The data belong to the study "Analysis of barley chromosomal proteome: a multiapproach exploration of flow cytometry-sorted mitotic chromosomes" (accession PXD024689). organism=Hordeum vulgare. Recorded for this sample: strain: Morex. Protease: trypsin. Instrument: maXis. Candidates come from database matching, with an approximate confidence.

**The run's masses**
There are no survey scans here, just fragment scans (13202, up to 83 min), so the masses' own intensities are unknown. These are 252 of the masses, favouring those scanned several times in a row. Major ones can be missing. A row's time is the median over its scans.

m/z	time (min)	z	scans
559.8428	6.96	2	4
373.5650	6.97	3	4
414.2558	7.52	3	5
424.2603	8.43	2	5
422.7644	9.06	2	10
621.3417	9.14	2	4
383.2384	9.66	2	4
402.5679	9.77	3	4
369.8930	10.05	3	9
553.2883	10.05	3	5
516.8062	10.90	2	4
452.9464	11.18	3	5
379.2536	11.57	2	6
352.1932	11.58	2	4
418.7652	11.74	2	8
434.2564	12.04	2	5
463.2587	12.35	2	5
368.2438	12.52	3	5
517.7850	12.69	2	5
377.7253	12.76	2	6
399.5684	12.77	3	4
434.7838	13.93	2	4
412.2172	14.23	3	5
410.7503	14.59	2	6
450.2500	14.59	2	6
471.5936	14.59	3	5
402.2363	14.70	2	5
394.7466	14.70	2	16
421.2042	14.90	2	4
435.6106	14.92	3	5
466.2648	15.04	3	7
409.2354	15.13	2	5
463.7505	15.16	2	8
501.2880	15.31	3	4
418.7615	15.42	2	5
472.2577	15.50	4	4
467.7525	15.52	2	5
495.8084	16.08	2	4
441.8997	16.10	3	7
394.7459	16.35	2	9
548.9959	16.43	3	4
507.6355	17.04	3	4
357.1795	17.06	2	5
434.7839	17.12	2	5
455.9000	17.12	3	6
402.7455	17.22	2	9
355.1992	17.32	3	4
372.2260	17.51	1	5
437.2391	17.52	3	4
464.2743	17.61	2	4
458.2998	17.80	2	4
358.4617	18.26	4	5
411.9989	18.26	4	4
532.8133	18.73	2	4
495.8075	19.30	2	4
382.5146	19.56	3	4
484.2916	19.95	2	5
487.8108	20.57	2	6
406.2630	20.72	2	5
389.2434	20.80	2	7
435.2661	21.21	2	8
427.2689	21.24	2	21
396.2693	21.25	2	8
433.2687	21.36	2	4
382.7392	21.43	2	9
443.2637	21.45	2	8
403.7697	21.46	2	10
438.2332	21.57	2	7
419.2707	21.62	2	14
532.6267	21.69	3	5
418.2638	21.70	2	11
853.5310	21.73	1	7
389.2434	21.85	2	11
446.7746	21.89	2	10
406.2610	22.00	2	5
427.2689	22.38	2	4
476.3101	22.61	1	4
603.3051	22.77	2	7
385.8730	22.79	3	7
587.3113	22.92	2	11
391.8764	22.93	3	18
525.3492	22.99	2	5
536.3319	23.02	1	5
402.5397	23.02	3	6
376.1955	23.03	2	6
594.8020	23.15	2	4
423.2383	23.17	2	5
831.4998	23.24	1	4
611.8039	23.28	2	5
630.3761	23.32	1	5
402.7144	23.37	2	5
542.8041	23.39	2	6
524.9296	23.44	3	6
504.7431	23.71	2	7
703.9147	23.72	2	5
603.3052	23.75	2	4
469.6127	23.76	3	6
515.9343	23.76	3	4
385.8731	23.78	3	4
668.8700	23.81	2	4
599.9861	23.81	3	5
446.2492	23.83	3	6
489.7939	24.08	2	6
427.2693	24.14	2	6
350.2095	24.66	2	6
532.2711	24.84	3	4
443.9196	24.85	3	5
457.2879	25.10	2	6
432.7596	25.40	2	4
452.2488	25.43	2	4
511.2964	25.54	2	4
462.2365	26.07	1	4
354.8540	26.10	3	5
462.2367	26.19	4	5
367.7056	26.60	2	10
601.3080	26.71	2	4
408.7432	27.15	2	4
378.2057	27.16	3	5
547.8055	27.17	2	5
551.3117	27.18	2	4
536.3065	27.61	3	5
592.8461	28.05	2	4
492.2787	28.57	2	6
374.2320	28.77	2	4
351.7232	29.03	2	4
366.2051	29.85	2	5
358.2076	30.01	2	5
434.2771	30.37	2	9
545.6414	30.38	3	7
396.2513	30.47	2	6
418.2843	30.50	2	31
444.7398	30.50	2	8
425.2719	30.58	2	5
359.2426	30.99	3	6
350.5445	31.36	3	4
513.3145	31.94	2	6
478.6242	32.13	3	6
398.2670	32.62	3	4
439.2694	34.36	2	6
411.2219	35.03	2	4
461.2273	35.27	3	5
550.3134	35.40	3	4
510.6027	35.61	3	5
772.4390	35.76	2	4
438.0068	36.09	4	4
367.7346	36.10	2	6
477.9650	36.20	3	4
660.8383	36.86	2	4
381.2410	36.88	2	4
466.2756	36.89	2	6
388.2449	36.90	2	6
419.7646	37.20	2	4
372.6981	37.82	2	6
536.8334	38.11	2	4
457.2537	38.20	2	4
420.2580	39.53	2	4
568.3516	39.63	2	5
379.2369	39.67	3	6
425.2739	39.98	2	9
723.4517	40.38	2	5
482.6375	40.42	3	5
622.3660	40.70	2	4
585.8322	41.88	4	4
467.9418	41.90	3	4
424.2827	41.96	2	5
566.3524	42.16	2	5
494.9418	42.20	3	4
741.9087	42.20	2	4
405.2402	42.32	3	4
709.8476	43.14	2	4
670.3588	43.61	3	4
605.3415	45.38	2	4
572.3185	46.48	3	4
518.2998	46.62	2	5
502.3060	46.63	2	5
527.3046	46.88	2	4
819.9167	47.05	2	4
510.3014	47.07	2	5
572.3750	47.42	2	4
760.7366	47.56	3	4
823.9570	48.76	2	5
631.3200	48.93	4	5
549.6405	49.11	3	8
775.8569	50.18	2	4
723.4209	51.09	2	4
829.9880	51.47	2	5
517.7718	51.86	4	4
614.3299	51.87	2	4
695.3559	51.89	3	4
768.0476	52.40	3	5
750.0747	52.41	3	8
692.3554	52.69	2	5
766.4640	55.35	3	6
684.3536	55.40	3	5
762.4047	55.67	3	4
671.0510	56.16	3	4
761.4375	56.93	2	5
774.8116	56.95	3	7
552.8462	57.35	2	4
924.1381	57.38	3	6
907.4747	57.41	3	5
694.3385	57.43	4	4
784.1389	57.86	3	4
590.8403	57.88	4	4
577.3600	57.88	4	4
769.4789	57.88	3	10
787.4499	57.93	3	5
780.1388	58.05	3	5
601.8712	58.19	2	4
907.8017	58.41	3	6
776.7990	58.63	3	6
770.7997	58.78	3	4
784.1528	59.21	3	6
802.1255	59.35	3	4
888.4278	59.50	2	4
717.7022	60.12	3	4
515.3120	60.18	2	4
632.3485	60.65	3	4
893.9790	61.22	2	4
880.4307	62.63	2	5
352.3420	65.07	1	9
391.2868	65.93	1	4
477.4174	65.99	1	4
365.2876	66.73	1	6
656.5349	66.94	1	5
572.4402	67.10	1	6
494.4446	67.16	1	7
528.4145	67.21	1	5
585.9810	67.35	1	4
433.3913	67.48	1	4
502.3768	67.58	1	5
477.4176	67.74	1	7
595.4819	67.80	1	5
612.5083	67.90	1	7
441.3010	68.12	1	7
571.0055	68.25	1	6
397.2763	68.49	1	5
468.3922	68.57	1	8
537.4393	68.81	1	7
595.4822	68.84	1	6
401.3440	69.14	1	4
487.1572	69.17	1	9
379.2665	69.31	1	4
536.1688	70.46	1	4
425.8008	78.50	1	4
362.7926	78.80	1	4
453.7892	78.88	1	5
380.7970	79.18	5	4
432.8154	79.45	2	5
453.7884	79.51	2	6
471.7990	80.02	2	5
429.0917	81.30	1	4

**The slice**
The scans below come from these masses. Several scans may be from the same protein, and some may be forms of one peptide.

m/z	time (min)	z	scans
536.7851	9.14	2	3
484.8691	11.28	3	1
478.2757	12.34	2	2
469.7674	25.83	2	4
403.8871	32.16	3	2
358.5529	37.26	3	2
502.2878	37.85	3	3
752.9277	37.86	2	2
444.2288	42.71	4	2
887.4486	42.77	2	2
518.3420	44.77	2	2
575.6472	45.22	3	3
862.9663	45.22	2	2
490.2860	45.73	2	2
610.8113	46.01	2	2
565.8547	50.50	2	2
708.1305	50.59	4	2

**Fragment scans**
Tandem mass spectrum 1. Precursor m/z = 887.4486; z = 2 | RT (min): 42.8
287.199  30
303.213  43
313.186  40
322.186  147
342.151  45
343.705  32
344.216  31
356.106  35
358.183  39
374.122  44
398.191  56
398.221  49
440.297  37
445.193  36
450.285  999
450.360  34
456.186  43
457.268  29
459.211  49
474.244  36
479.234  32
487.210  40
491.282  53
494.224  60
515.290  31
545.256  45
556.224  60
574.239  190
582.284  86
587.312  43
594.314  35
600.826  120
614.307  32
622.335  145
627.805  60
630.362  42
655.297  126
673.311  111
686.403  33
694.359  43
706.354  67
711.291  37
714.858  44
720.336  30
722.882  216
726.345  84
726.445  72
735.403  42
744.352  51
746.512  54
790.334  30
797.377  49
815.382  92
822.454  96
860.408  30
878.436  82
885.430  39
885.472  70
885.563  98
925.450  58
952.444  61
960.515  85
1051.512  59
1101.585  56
Ion assignments: 303.213 -> y(2), 374.122 -> int. EED, 450.285 -> y(3), 459.211 -> b(4), 487.210 -> int. LEED, 556.224 -> b(5)-H2O, 574.239 -> b(5), 600.826 -> y(11)++, 622.335 -> y(5), 655.297 -> b(6)-H2O, 673.311 -> b(6), 706.354 -> y(6)-NH3, 744.352 -> b(7), 797.377 -> b(8)-H2O, 815.382 -> b(8), 822.454 -> y(7), 878.436 -> prec-H2O++, 952.444 -> b(9), 1051.512 -> b(10), 1101.585 -> y(10)
Suggested sequence: SLEEDVAAHVTGDFRK, 99%
From: Annexin (LOC123406270, A0A8I6YV22)

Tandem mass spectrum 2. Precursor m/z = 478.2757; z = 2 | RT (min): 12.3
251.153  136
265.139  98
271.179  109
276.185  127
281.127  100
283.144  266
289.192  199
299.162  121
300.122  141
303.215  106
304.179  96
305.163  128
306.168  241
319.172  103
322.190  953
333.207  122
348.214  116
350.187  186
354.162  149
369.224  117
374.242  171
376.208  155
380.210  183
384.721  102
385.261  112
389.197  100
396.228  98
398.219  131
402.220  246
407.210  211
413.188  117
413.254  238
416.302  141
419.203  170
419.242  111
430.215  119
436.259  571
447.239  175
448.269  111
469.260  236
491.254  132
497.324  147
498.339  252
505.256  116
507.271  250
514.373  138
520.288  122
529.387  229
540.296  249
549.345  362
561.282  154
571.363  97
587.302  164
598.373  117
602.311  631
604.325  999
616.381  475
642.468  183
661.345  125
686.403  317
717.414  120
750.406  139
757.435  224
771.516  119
Ion assignments: 271.179 -> y(3)-H2O, 289.192 -> y(3), 389.197 -> b(4)-H2O, 407.210 -> b(4), 419.242 -> y(8)-NH3++, 436.259 -> y(4), 469.260 -> prec-H2O++, 520.288 -> b(5), 549.345 -> y(5), 686.403 -> y(6), 757.435 -> y(7)
Suggested sequence: TPAHLFAAK, 99%
From: Annexin (LOC123406270, A0A8I6YV22)

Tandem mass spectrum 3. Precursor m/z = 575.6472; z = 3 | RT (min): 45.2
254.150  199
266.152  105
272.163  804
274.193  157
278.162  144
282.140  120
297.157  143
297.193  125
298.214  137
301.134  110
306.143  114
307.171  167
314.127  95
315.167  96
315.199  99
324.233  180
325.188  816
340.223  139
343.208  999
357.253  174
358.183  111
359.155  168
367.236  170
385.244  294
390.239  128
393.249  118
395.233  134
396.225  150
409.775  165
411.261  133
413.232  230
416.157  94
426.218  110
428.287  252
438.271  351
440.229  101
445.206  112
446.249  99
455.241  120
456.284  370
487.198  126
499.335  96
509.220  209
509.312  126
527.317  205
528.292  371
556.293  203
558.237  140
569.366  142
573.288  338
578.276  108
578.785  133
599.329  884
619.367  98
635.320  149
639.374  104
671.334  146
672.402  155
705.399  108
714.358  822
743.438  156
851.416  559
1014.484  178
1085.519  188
Ion assignments: 254.150 -> b(3)-H2O, 272.163 -> b(3), 297.157 -> int. QPA, 298.214 -> int. ALL, 301.134 -> int. YH, 325.188 -> b(4)-H2O, 343.208 -> y(3), 385.244 -> int. LSAL, 416.157 -> int. YHD, 426.218 -> y(8)++, 428.287 -> a(5), 438.271 -> b(5)-H2O, 456.284 -> b(5), 487.198 -> int. AYHD, 528.292 -> y(5), 569.366 -> b(6), 578.785 -> y(11)++, 599.329 -> y(6), 635.320 -> y(12)++, 714.358 -> y(7), 851.416 -> y(8), 1014.484 -> y(9), 1085.519 -> y(10)
Suggested sequence: ALSALLAAYHDAGQPAR, 99%
From: Predicted protein (LOC123402227, F2CWS0)

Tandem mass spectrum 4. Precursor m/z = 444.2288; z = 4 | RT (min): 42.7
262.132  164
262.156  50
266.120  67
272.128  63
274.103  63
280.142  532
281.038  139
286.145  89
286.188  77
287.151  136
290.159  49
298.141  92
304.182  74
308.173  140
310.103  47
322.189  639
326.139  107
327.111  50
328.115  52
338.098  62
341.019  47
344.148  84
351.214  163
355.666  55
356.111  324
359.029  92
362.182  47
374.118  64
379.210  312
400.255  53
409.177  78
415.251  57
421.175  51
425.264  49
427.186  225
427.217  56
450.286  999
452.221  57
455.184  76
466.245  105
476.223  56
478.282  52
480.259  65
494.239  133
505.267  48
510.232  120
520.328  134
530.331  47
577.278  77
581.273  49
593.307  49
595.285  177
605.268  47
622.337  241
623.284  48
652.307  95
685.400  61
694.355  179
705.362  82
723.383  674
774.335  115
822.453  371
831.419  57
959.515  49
Same neutral mass as scan 1, in a different charge state and at about the same time. Recurring here: scan 1's y(3), y(5) and y(7).
Ion assignments: 274.103 -> int. TGD, 280.142 -> int. AAH, 286.188 -> y(2)-NH3, 308.173 -> int. AHV, 326.139 -> int. EDV-H2O, 344.148 -> int. EDV, 379.210 -> int. VAAH, 421.175 -> int. TGDF, 450.286 -> y(3), 480.259 -> y(8)++, 622.337 -> y(5), 723.383 -> y(6), 822.453 -> y(7), 959.515 -> y(8)
Suggested sequence: SLEEDVAAHVTGDFRK, 90%
From: Annexin (LOC123406270, A0A8I6YV22)

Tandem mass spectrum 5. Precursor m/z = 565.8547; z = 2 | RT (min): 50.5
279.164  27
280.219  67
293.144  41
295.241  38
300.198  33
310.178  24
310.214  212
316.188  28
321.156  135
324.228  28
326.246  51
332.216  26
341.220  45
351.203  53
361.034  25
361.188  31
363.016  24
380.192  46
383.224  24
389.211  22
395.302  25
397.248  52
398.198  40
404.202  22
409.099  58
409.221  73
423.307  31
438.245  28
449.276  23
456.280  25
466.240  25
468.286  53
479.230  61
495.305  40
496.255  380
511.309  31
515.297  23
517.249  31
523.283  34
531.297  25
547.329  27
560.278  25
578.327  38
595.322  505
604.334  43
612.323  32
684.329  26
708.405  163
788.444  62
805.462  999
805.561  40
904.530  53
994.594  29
Ion assignments: 310.214 -> int. LVP, 321.156 -> y(2)-NH3, 326.246 -> b(3), 397.248 -> int. PLVS, 409.221 -> y(3), 468.286 -> int. PLVSA, 479.230 -> y(4)-NH3, 496.255 -> y(4), 595.322 -> y(5), 708.405 -> y(6), 788.444 -> y(7)-NH3, 805.462 -> y(7), 904.530 -> y(8)
Suggested sequence: LLVPLVSAYR, 99%
From: Annexin (LOC123406270, A0A8I6YV22)

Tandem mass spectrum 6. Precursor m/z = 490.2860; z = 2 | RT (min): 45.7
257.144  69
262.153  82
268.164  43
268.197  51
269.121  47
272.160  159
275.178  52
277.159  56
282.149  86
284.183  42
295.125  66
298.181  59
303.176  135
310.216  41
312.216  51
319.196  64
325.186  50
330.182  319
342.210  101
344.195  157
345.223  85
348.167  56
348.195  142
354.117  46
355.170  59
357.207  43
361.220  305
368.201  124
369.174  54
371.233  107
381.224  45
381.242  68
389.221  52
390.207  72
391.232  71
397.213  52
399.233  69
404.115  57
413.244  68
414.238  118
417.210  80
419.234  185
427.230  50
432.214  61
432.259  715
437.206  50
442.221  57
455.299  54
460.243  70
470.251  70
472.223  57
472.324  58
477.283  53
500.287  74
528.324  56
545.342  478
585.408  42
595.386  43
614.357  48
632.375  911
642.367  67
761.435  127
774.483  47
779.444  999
Ion assignments: 262.153 -> y(2), 272.160 -> int. SLA, 330.182 -> b(3)-H2O, 344.195 -> y(3)-NH3, 348.195 -> b(3), 361.220 -> y(3), 371.233 -> int. SLAV, 381.224 -> y(7)-H2O++, 417.210 -> b(4)-H2O, 432.259 -> y(4), 545.342 -> y(5), 614.357 -> y(6)-H2O, 632.375 -> y(6), 761.435 -> y(7)-H2O, 779.444 -> y(7)
Suggested sequence: SIFSLAVSR, 99%
From: Predicted protein (LOC123402227, F2CWS0)

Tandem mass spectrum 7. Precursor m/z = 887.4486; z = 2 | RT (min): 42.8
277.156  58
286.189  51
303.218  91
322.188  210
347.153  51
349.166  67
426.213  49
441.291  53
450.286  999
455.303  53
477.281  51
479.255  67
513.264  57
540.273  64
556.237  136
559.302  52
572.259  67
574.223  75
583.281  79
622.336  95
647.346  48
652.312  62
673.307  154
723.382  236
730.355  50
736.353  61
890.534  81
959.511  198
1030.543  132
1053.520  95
The same precursor as scan 1 and at about the same time. Shared peaks include that scan's b(6), y(2), y(3) and y(5).
Ion assignments: 286.189 -> y(2)-NH3, 303.218 -> y(2), 450.286 -> y(3), 622.336 -> y(5), 673.307 -> b(6), 723.382 -> y(6), 736.353 -> b(14)++, 959.511 -> y(8), 1030.543 -> y(9)
Suggested sequence: SLEEDVAAHVTGDFRK, 90%
From: Annexin (LOC123406270, A0A8I6YV22)

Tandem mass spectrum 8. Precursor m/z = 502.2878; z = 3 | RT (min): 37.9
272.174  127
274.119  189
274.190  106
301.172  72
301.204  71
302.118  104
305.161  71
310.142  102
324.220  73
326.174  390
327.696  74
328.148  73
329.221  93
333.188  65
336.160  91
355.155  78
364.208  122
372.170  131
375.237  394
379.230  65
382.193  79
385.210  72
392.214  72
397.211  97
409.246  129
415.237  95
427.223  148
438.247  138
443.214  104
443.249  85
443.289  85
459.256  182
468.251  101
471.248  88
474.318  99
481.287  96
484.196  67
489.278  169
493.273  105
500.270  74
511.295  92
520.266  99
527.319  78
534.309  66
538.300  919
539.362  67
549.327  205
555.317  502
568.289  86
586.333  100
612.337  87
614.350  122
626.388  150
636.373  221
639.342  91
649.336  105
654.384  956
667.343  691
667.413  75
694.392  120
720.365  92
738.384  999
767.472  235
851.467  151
Ion assignments: 274.190 -> y(2), 326.174 -> int. PEV, 327.696 -> b(6)++, 329.221 -> b(3), 375.237 -> y(3), 409.246 -> b(4)-NH3, 427.223 -> int. VTPE, 527.319 -> a(5), 538.300 -> y(4), 555.317 -> b(5), 626.388 -> a(6), 636.373 -> b(6)-H2O, 639.342 -> y(11)++, 649.336 -> y(5)-H2O, 654.384 -> b(6), 667.343 -> y(5), 720.365 -> y(6)-H2O, 738.384 -> y(6), 767.472 -> b(7), 851.467 -> y(7)
Suggested sequence: KVTPEVIAEYTVR, 99%
From: Fructose-bisphosphate aldolase (LOC123445016, A0A8I6XBW8)

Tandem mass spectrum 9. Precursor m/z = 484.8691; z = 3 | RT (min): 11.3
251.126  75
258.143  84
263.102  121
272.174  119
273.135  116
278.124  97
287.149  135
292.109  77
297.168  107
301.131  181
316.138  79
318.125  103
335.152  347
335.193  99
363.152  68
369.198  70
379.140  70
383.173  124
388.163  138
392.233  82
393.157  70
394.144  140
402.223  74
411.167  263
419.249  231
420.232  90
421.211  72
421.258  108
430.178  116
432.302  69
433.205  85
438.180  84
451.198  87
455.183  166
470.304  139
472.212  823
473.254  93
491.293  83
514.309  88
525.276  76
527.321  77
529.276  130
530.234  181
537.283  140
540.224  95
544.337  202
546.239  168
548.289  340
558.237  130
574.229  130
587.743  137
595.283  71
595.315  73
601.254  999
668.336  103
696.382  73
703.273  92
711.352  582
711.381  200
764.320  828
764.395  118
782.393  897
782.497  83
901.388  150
Ion assignments: 251.126 -> a(2), 301.131 -> y(4)++, 318.125 -> y(2)-NH3, 335.152 -> y(2), 388.163 -> int. SHY, 394.144 -> b(3), 411.167 -> int. DASH, 430.178 -> int. HYE, 451.198 -> y(6)++, 455.183 -> y(3)-NH3, 472.212 -> y(3), 530.234 -> y(8)++, 587.743 -> y(9)++, 601.254 -> y(4), 764.320 -> y(5), 901.388 -> y(6)
Suggested sequence: MFDASHYEHC(+57.02)R, 99%
From: Delta(24)-sterol reductase (LOC123406994, F2D587)
Another precursor seems to contribute: GKAYEMLR/2 at m/z 484.26, with 419.249 -> y(3), 548.289 -> y(4), 711.352 -> y(5), 782.393 -> y(6)

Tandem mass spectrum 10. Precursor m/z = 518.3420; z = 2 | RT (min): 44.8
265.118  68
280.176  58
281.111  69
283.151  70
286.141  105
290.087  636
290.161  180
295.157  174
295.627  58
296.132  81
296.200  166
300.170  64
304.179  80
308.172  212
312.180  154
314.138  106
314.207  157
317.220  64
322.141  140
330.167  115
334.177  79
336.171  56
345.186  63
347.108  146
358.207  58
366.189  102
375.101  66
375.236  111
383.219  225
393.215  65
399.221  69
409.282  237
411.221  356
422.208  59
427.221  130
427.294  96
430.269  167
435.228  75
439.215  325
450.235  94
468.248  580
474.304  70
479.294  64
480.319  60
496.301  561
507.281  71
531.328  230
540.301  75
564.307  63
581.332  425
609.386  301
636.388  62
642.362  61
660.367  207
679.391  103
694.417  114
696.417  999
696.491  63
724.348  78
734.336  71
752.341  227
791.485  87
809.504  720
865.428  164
Ion assignments: 295.157 -> y(2)-NH3, 296.200 -> int. IIS-H2O, 312.180 -> y(2), 314.207 -> int. IIS, 366.189 -> y(3)-NH3, 383.219 -> y(3), 409.282 -> b(4)-H2O, 427.294 -> b(4), 496.301 -> y(4), 609.386 -> y(5), 679.391 -> y(6)-NH3, 696.417 -> y(6), 791.485 -> y(7)-H2O, 809.504 -> y(7)
Suggested sequence: LIISILAHR, 99%
From: Annexin (LOC123406270, A0A8I6YV22)

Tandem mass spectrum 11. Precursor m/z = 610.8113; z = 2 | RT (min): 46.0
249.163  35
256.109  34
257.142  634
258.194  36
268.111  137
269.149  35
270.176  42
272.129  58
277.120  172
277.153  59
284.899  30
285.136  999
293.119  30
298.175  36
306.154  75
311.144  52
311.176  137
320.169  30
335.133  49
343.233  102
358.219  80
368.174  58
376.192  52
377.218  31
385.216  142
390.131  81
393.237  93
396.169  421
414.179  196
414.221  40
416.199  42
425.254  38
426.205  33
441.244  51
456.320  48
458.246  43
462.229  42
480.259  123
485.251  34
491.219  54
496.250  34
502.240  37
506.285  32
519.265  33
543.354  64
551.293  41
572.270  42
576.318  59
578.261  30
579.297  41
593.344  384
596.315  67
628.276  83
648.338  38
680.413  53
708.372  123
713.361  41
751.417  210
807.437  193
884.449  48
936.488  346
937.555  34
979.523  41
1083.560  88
Ion assignments: 257.142 -> a(2), 277.120 -> int. FE, 285.136 -> b(2), 396.169 -> b(3)-H2O, 414.179 -> b(3), 480.259 -> y(4), 491.219 -> int. FEVD, 576.318 -> y(5)-NH3, 593.344 -> y(5), 628.276 -> b(5), 708.372 -> y(6), 807.437 -> y(7), 936.488 -> y(8), 1083.560 -> y(9)
Suggested sequence: HFEVDLSAFR, 99%
From: Delta(24)-sterol reductase (LOC123406994, F2D587)

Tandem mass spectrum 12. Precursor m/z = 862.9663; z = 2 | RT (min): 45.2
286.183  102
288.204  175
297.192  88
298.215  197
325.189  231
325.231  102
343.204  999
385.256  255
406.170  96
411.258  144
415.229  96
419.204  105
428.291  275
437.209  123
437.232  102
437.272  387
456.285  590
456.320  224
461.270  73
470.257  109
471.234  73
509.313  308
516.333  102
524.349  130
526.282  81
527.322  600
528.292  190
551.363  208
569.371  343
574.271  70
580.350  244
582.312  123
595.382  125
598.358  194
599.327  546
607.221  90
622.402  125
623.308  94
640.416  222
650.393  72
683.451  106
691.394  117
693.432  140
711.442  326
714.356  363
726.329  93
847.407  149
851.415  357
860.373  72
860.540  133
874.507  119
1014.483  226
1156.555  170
Same neutral mass as scan 3, in a different charge state and at about the same time. Recurring here: that scan's b(5), b(6), y(5), y(6), y(7), y(8) and y(9).
Ion assignments: 298.215 -> int. ALL, 325.189 -> b(4)-H2O, 343.204 -> b(4), 428.291 -> a(5), 456.285 -> b(5), 528.292 -> y(5), 551.363 -> b(6)-H2O, 569.371 -> b(6), 599.327 -> y(6), 622.402 -> b(7)-H2O, 640.416 -> b(7), 683.451 -> a(8), 693.432 -> b(8)-H2O, 711.442 -> b(8), 714.356 -> y(7), 851.415 -> y(8), 874.507 -> b(9), 1014.483 -> y(9), 1156.555 -> y(11)
Suggested sequence: ALSALLAAYHDAGQPAR, 99%
From: Predicted protein (LOC123402227, F2CWS0)

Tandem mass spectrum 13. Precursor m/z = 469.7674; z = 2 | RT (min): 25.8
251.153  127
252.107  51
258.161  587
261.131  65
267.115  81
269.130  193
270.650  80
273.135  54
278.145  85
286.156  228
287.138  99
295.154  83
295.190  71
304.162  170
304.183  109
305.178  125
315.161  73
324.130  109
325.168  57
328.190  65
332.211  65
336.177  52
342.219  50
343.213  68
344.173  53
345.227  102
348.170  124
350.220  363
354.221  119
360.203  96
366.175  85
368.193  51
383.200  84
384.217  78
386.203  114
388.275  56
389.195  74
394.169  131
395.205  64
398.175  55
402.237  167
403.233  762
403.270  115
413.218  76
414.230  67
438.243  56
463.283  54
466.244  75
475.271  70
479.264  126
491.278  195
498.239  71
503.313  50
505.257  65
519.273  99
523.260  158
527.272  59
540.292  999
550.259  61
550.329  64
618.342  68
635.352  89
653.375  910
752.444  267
Ion assignments: 251.153 -> int. IH, 258.161 -> a(2), 270.650 -> y(4)++, 286.156 -> b(2), 287.138 -> y(2)-NH3, 304.162 -> y(2), 350.220 -> int. VIH, 386.203 -> y(3)-NH3, 403.233 -> y(3), 479.264 -> int. IHVE, 523.260 -> y(4)-NH3, 540.292 -> y(4), 653.375 -> y(5), 752.444 -> y(6)
Suggested sequence: WVIHVER, 99%
From: Predicted protein (F2EAU8)

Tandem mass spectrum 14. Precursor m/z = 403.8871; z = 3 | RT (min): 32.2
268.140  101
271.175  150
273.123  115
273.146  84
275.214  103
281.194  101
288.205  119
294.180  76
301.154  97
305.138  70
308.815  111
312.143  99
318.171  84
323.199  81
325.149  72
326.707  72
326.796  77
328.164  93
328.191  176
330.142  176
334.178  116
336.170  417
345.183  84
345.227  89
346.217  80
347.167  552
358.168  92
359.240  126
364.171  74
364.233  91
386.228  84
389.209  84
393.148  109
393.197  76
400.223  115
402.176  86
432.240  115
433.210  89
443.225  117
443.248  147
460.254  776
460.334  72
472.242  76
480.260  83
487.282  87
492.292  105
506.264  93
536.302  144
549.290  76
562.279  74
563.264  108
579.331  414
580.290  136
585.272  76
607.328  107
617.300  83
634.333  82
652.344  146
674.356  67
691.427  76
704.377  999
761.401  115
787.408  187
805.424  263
Ion assignments: 273.123 -> y(2)-NH3, 330.142 -> y(3)-NH3, 336.170 -> int. PHT, 347.167 -> y(3), 432.240 -> b(8)++, 433.210 -> int. FLGD, 443.225 -> y(4)-NH3, 460.254 -> y(4), 506.264 -> b(5), 580.290 -> int. PHTPF, 607.328 -> y(5), 704.377 -> y(6), 787.408 -> y(7)-H2O, 805.424 -> y(7)
Suggested sequence: GIPHTPFLGDR, 99%
From: Predicted protein (LOC123402227, F2CWS0)

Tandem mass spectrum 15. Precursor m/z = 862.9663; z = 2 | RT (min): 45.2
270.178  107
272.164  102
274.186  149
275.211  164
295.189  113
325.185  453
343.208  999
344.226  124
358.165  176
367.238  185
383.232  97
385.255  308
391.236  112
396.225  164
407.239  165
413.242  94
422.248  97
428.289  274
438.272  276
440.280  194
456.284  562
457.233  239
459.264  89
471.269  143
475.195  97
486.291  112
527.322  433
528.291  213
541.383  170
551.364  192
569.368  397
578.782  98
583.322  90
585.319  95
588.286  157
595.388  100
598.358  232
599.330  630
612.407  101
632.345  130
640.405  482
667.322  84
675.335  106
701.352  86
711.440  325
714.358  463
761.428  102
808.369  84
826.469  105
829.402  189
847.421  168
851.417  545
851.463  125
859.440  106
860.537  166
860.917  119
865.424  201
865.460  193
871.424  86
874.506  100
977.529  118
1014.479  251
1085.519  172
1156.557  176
Same precursor as scan 12 and at about the same time. Shared peaks include that scan's b(8), b(9), y(5), y(6), y(7), y(8), y(9) and y(11).
Ion assignments: 272.164 -> b(3), 325.185 -> b(4)-H2O, 343.208 -> y(3), 428.289 -> a(5), 438.272 -> b(5)-H2O, 456.284 -> b(5), 471.269 -> y(4), 528.291 -> y(5), 551.364 -> b(6)-H2O, 569.368 -> b(6), 578.782 -> y(11)++, 599.330 -> y(6), 612.407 -> a(7), 640.405 -> b(7), 711.440 -> b(8), 714.358 -> y(7), 851.417 -> y(8), 874.506 -> b(9), 1014.479 -> y(9), 1085.519 -> y(10), 1156.557 -> y(11)
Suggested sequence: ALSALLAAYHDAGQPAR, 99%
From: Predicted protein (LOC123402227, F2CWS0)

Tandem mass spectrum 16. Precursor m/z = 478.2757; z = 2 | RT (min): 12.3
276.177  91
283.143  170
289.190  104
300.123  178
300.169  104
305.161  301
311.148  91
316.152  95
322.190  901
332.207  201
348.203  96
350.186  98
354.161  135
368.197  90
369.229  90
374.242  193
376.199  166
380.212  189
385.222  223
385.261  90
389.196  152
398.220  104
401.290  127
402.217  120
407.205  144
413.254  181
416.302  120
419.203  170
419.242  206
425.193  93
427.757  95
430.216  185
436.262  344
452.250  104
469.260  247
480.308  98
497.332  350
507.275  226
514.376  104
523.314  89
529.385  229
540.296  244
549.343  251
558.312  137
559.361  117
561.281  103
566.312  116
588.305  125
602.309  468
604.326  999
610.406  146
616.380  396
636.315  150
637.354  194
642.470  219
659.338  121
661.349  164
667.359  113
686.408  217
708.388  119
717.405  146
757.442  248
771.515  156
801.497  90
The same precursor as scan 2 and at about the same time. Shared peaks include that scan's b(4), y(3), y(4), y(5), y(6) and y(7).
Ion assignments: 289.190 -> y(3), 389.196 -> b(4)-H2O, 407.205 -> b(4), 419.242 -> y(8)-NH3++, 427.757 -> y(8)++, 436.262 -> y(4), 469.260 -> prec-H2O++, 549.343 -> y(5), 667.359 -> b(6), 686.408 -> y(6), 757.442 -> y(7)
Suggested sequence: TPAHLFAAK, 99%
From: Annexin (LOC123406270, A0A8I6YV22)

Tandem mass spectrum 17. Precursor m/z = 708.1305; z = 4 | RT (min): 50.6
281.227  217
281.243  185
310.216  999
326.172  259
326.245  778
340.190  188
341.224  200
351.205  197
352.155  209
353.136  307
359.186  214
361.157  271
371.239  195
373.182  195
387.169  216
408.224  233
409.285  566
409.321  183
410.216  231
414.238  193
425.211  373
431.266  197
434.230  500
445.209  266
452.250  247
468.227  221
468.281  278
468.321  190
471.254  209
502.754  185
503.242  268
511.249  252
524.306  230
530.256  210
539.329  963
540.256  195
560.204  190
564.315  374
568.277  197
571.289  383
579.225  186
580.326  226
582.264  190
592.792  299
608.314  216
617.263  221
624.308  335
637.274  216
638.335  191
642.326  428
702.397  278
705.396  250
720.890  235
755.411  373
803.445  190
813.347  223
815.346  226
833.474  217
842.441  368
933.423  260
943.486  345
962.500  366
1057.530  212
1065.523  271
Ion assignments: 310.216 -> int. LVP, 326.172 -> int. PEV, 326.245 -> b(3), 409.285 -> int. VPLV, 434.230 -> y(4), 468.281 -> int. PLVSA, 571.289 -> y(5), 624.308 -> y(6)-H2O, 642.326 -> y(6), 755.411 -> y(7), 842.441 -> y(8), 943.486 -> y(9), 1057.530 -> y(10)
Suggested sequence: LLVPLVSAYRYDGPEVNTSLAHSEAK, 90%
From: Annexin (LOC123406270, A0A8I6YV22)

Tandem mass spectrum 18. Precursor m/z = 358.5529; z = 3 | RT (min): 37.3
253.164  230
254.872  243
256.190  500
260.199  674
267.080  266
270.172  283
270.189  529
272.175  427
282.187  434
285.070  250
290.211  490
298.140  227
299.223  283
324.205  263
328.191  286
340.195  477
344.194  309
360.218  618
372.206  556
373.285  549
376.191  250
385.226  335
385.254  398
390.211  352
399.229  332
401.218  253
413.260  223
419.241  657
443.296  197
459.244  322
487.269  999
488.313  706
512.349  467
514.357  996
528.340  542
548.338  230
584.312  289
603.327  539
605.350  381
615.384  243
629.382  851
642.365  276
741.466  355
Ion assignments: 260.199 -> y(2), 340.195 -> b(4), 373.285 -> y(3), 487.269 -> b(5), 488.313 -> y(4)
Suggested sequence: GGKPFVDILK, 98%
From: Fructose-bisphosphate aldolase (LOC123445016, A0A8I6XBW8)

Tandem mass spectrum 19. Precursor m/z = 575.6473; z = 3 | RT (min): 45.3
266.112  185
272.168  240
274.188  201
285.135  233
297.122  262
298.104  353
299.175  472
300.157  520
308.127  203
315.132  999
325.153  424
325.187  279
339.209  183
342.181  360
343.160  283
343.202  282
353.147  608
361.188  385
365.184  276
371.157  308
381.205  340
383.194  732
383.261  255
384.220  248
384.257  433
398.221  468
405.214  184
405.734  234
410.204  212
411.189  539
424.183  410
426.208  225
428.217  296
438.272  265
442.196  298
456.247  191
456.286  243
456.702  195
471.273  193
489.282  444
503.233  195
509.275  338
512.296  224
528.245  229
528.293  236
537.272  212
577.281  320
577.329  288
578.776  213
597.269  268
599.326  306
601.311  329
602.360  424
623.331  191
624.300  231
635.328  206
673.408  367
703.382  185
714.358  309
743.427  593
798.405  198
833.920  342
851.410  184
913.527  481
The same precursor as scan 3 and at about the same time. Shared peaks include scan 3's b(5), y(5), y(6), y(7), y(8), y(8)++, y(11)++ and y(12)++.
Ion assignments: 272.168 -> b(3), 325.187 -> b(4)-H2O, 343.202 -> b(4), 426.208 -> y(8)++, 438.272 -> b(5)-H2O, 456.286 -> b(5), 471.273 -> y(4), 528.293 -> y(5), 578.776 -> y(11)++, 599.326 -> y(6), 635.328 -> y(12)++, 714.358 -> y(7), 851.410 -> y(8)
Suggested sequence: ALSALLAAYHDAGQPAR, 90%
From: Predicted protein (LOC123402227, F2CWS0)

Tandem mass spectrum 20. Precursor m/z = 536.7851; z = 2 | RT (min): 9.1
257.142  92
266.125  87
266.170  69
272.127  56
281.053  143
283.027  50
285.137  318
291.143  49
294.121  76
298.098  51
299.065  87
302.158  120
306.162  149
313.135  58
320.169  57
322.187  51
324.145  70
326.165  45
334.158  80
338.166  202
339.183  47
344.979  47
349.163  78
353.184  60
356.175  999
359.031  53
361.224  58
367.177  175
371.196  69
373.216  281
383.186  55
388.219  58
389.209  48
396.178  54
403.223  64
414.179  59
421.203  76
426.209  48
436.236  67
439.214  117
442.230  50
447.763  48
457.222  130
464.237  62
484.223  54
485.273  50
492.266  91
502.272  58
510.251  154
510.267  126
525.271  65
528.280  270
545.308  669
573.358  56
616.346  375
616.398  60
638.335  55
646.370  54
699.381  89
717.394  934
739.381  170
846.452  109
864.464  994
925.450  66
Ion assignments: 257.142 -> int. HF-CO, 272.127 -> int. PSS, 285.137 -> int. HF, 338.166 -> b(3)-H2O, 356.175 -> b(3), 361.224 -> y(3), 371.196 -> int. PSSV, 439.214 -> b(4)-H2O, 457.222 -> b(4), 510.251 -> b(5)-H2O, 528.280 -> y(5)-NH3, 545.308 -> y(5), 616.346 -> y(6), 699.381 -> y(7)-H2O, 717.394 -> y(7), 846.452 -> y(8)-H2O, 864.464 -> y(8)
Suggested sequence: AHFTAPSSVR, 99%
From: Predicted protein (F2EAU8)

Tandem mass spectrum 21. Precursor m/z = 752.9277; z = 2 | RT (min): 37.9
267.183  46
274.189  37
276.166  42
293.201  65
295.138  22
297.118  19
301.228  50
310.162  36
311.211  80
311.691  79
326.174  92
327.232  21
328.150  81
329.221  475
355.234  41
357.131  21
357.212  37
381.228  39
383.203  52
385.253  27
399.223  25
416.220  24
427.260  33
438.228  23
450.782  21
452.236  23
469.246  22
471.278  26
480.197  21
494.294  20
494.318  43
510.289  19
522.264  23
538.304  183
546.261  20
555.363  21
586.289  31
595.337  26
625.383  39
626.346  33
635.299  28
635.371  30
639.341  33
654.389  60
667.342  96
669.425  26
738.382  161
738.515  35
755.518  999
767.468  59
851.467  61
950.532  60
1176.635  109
The same neutral mass as scan 8, at another charge and at about the same time. Recurring here: that scan's b(6), b(7), y(2), y(4), y(5), y(6), y(7) and y(11)++.
Ion assignments: 274.189 -> y(2), 301.228 -> a(3), 311.211 -> b(3)-H2O, 326.174 -> int. PEV, 328.150 -> int. TPE, 329.221 -> b(3), 538.304 -> y(4), 639.341 -> y(11)++, 654.389 -> b(6), 667.342 -> y(5), 738.382 -> y(6), 767.468 -> b(7), 851.467 -> y(7), 950.532 -> y(8), 1176.635 -> y(10)
Suggested sequence: KVTPEVIAEYTVR, 99%
From: Fructose-bisphosphate aldolase (LOC123445016, A0A8I6XBW8)

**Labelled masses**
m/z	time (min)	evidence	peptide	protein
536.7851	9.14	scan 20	AHFTAPSSVR	Predicted protein (F2EAU8)
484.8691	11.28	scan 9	MFDASHYEHC(+57.02)R	Delta(24)-sterol reductase (F2D587)
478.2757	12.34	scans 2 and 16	TPAHLFAAK	Annexin (A0A8I6YV22)
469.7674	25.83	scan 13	WVIHVER	Predicted protein (F2EAU8)
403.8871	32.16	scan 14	GIPHTPFLGDR	Predicted protein (F2CWS0)
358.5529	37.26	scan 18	GGKPFVDILK	Fructose-bisphosphate aldolase (A0A8I6XBW8)
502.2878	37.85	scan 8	KVTPEVIAEYTVR	Fructose-bisphosphate aldolase (A0A8I6XBW8)
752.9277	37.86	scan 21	KVTPEVIAEYTVR	Fructose-bisphosphate aldolase (A0A8I6XBW8)
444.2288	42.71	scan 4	SLEEDVAAHVTGDFRK	Annexin (A0A8I6YV22)
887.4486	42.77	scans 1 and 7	SLEEDVAAHVTGDFRK	Annexin (A0A8I6YV22)
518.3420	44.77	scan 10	LIISILAHR	Annexin (A0A8I6YV22)
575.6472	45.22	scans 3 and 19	ALSALLAAYHDAGQPAR	Predicted protein (F2CWS0)
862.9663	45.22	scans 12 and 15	ALSALLAAYHDAGQPAR	Predicted protein (F2CWS0)
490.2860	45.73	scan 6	SIFSLAVSR	Predicted protein (F2CWS0)
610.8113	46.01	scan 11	HFEVDLSAFR	Delta(24)-sterol reductase (F2D587)
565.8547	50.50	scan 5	LLVPLVSAYR	Annexin (A0A8I6YV22)
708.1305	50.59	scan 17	LLVPLVSAYRYDGPEVNTSLAHSEAK	Annexin (A0A8I6YV22)

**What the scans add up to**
- Scans 1, 2, 4, 5, 7, 10, 16 and 17: 5 peptides of Annexin (LOC123406270, A0A8I6YV22). These scans cover residues 33-41, 114-122 and 132-173 of its 315 residues.
- Scans 3, 6, 12, 14, 15 and 19: 3 peptides of Predicted protein (LOC123402227, F2CWS0). These scans cover residues 69-88 and 149-165 of its 422 residues.
- Scans 8, 18 and 21: 2 peptides of Fructose-bisphosphate aldolase (LOC123445016, A0A8I6XBW8). These scans cover residues 159-168 and 311-323 of its 432 residues.
- Scans 9 and 11: 2 peptides of Delta(24)-sterol reductase (LOC123406994, F2D587). These scans cover residues 153-162 and 555-565 of its 607 residues.
- Scans 13 and 20: 2 peptides of Predicted protein (F2EAU8). These scans cover residues 17-26 and 77-83 of its 157 residues.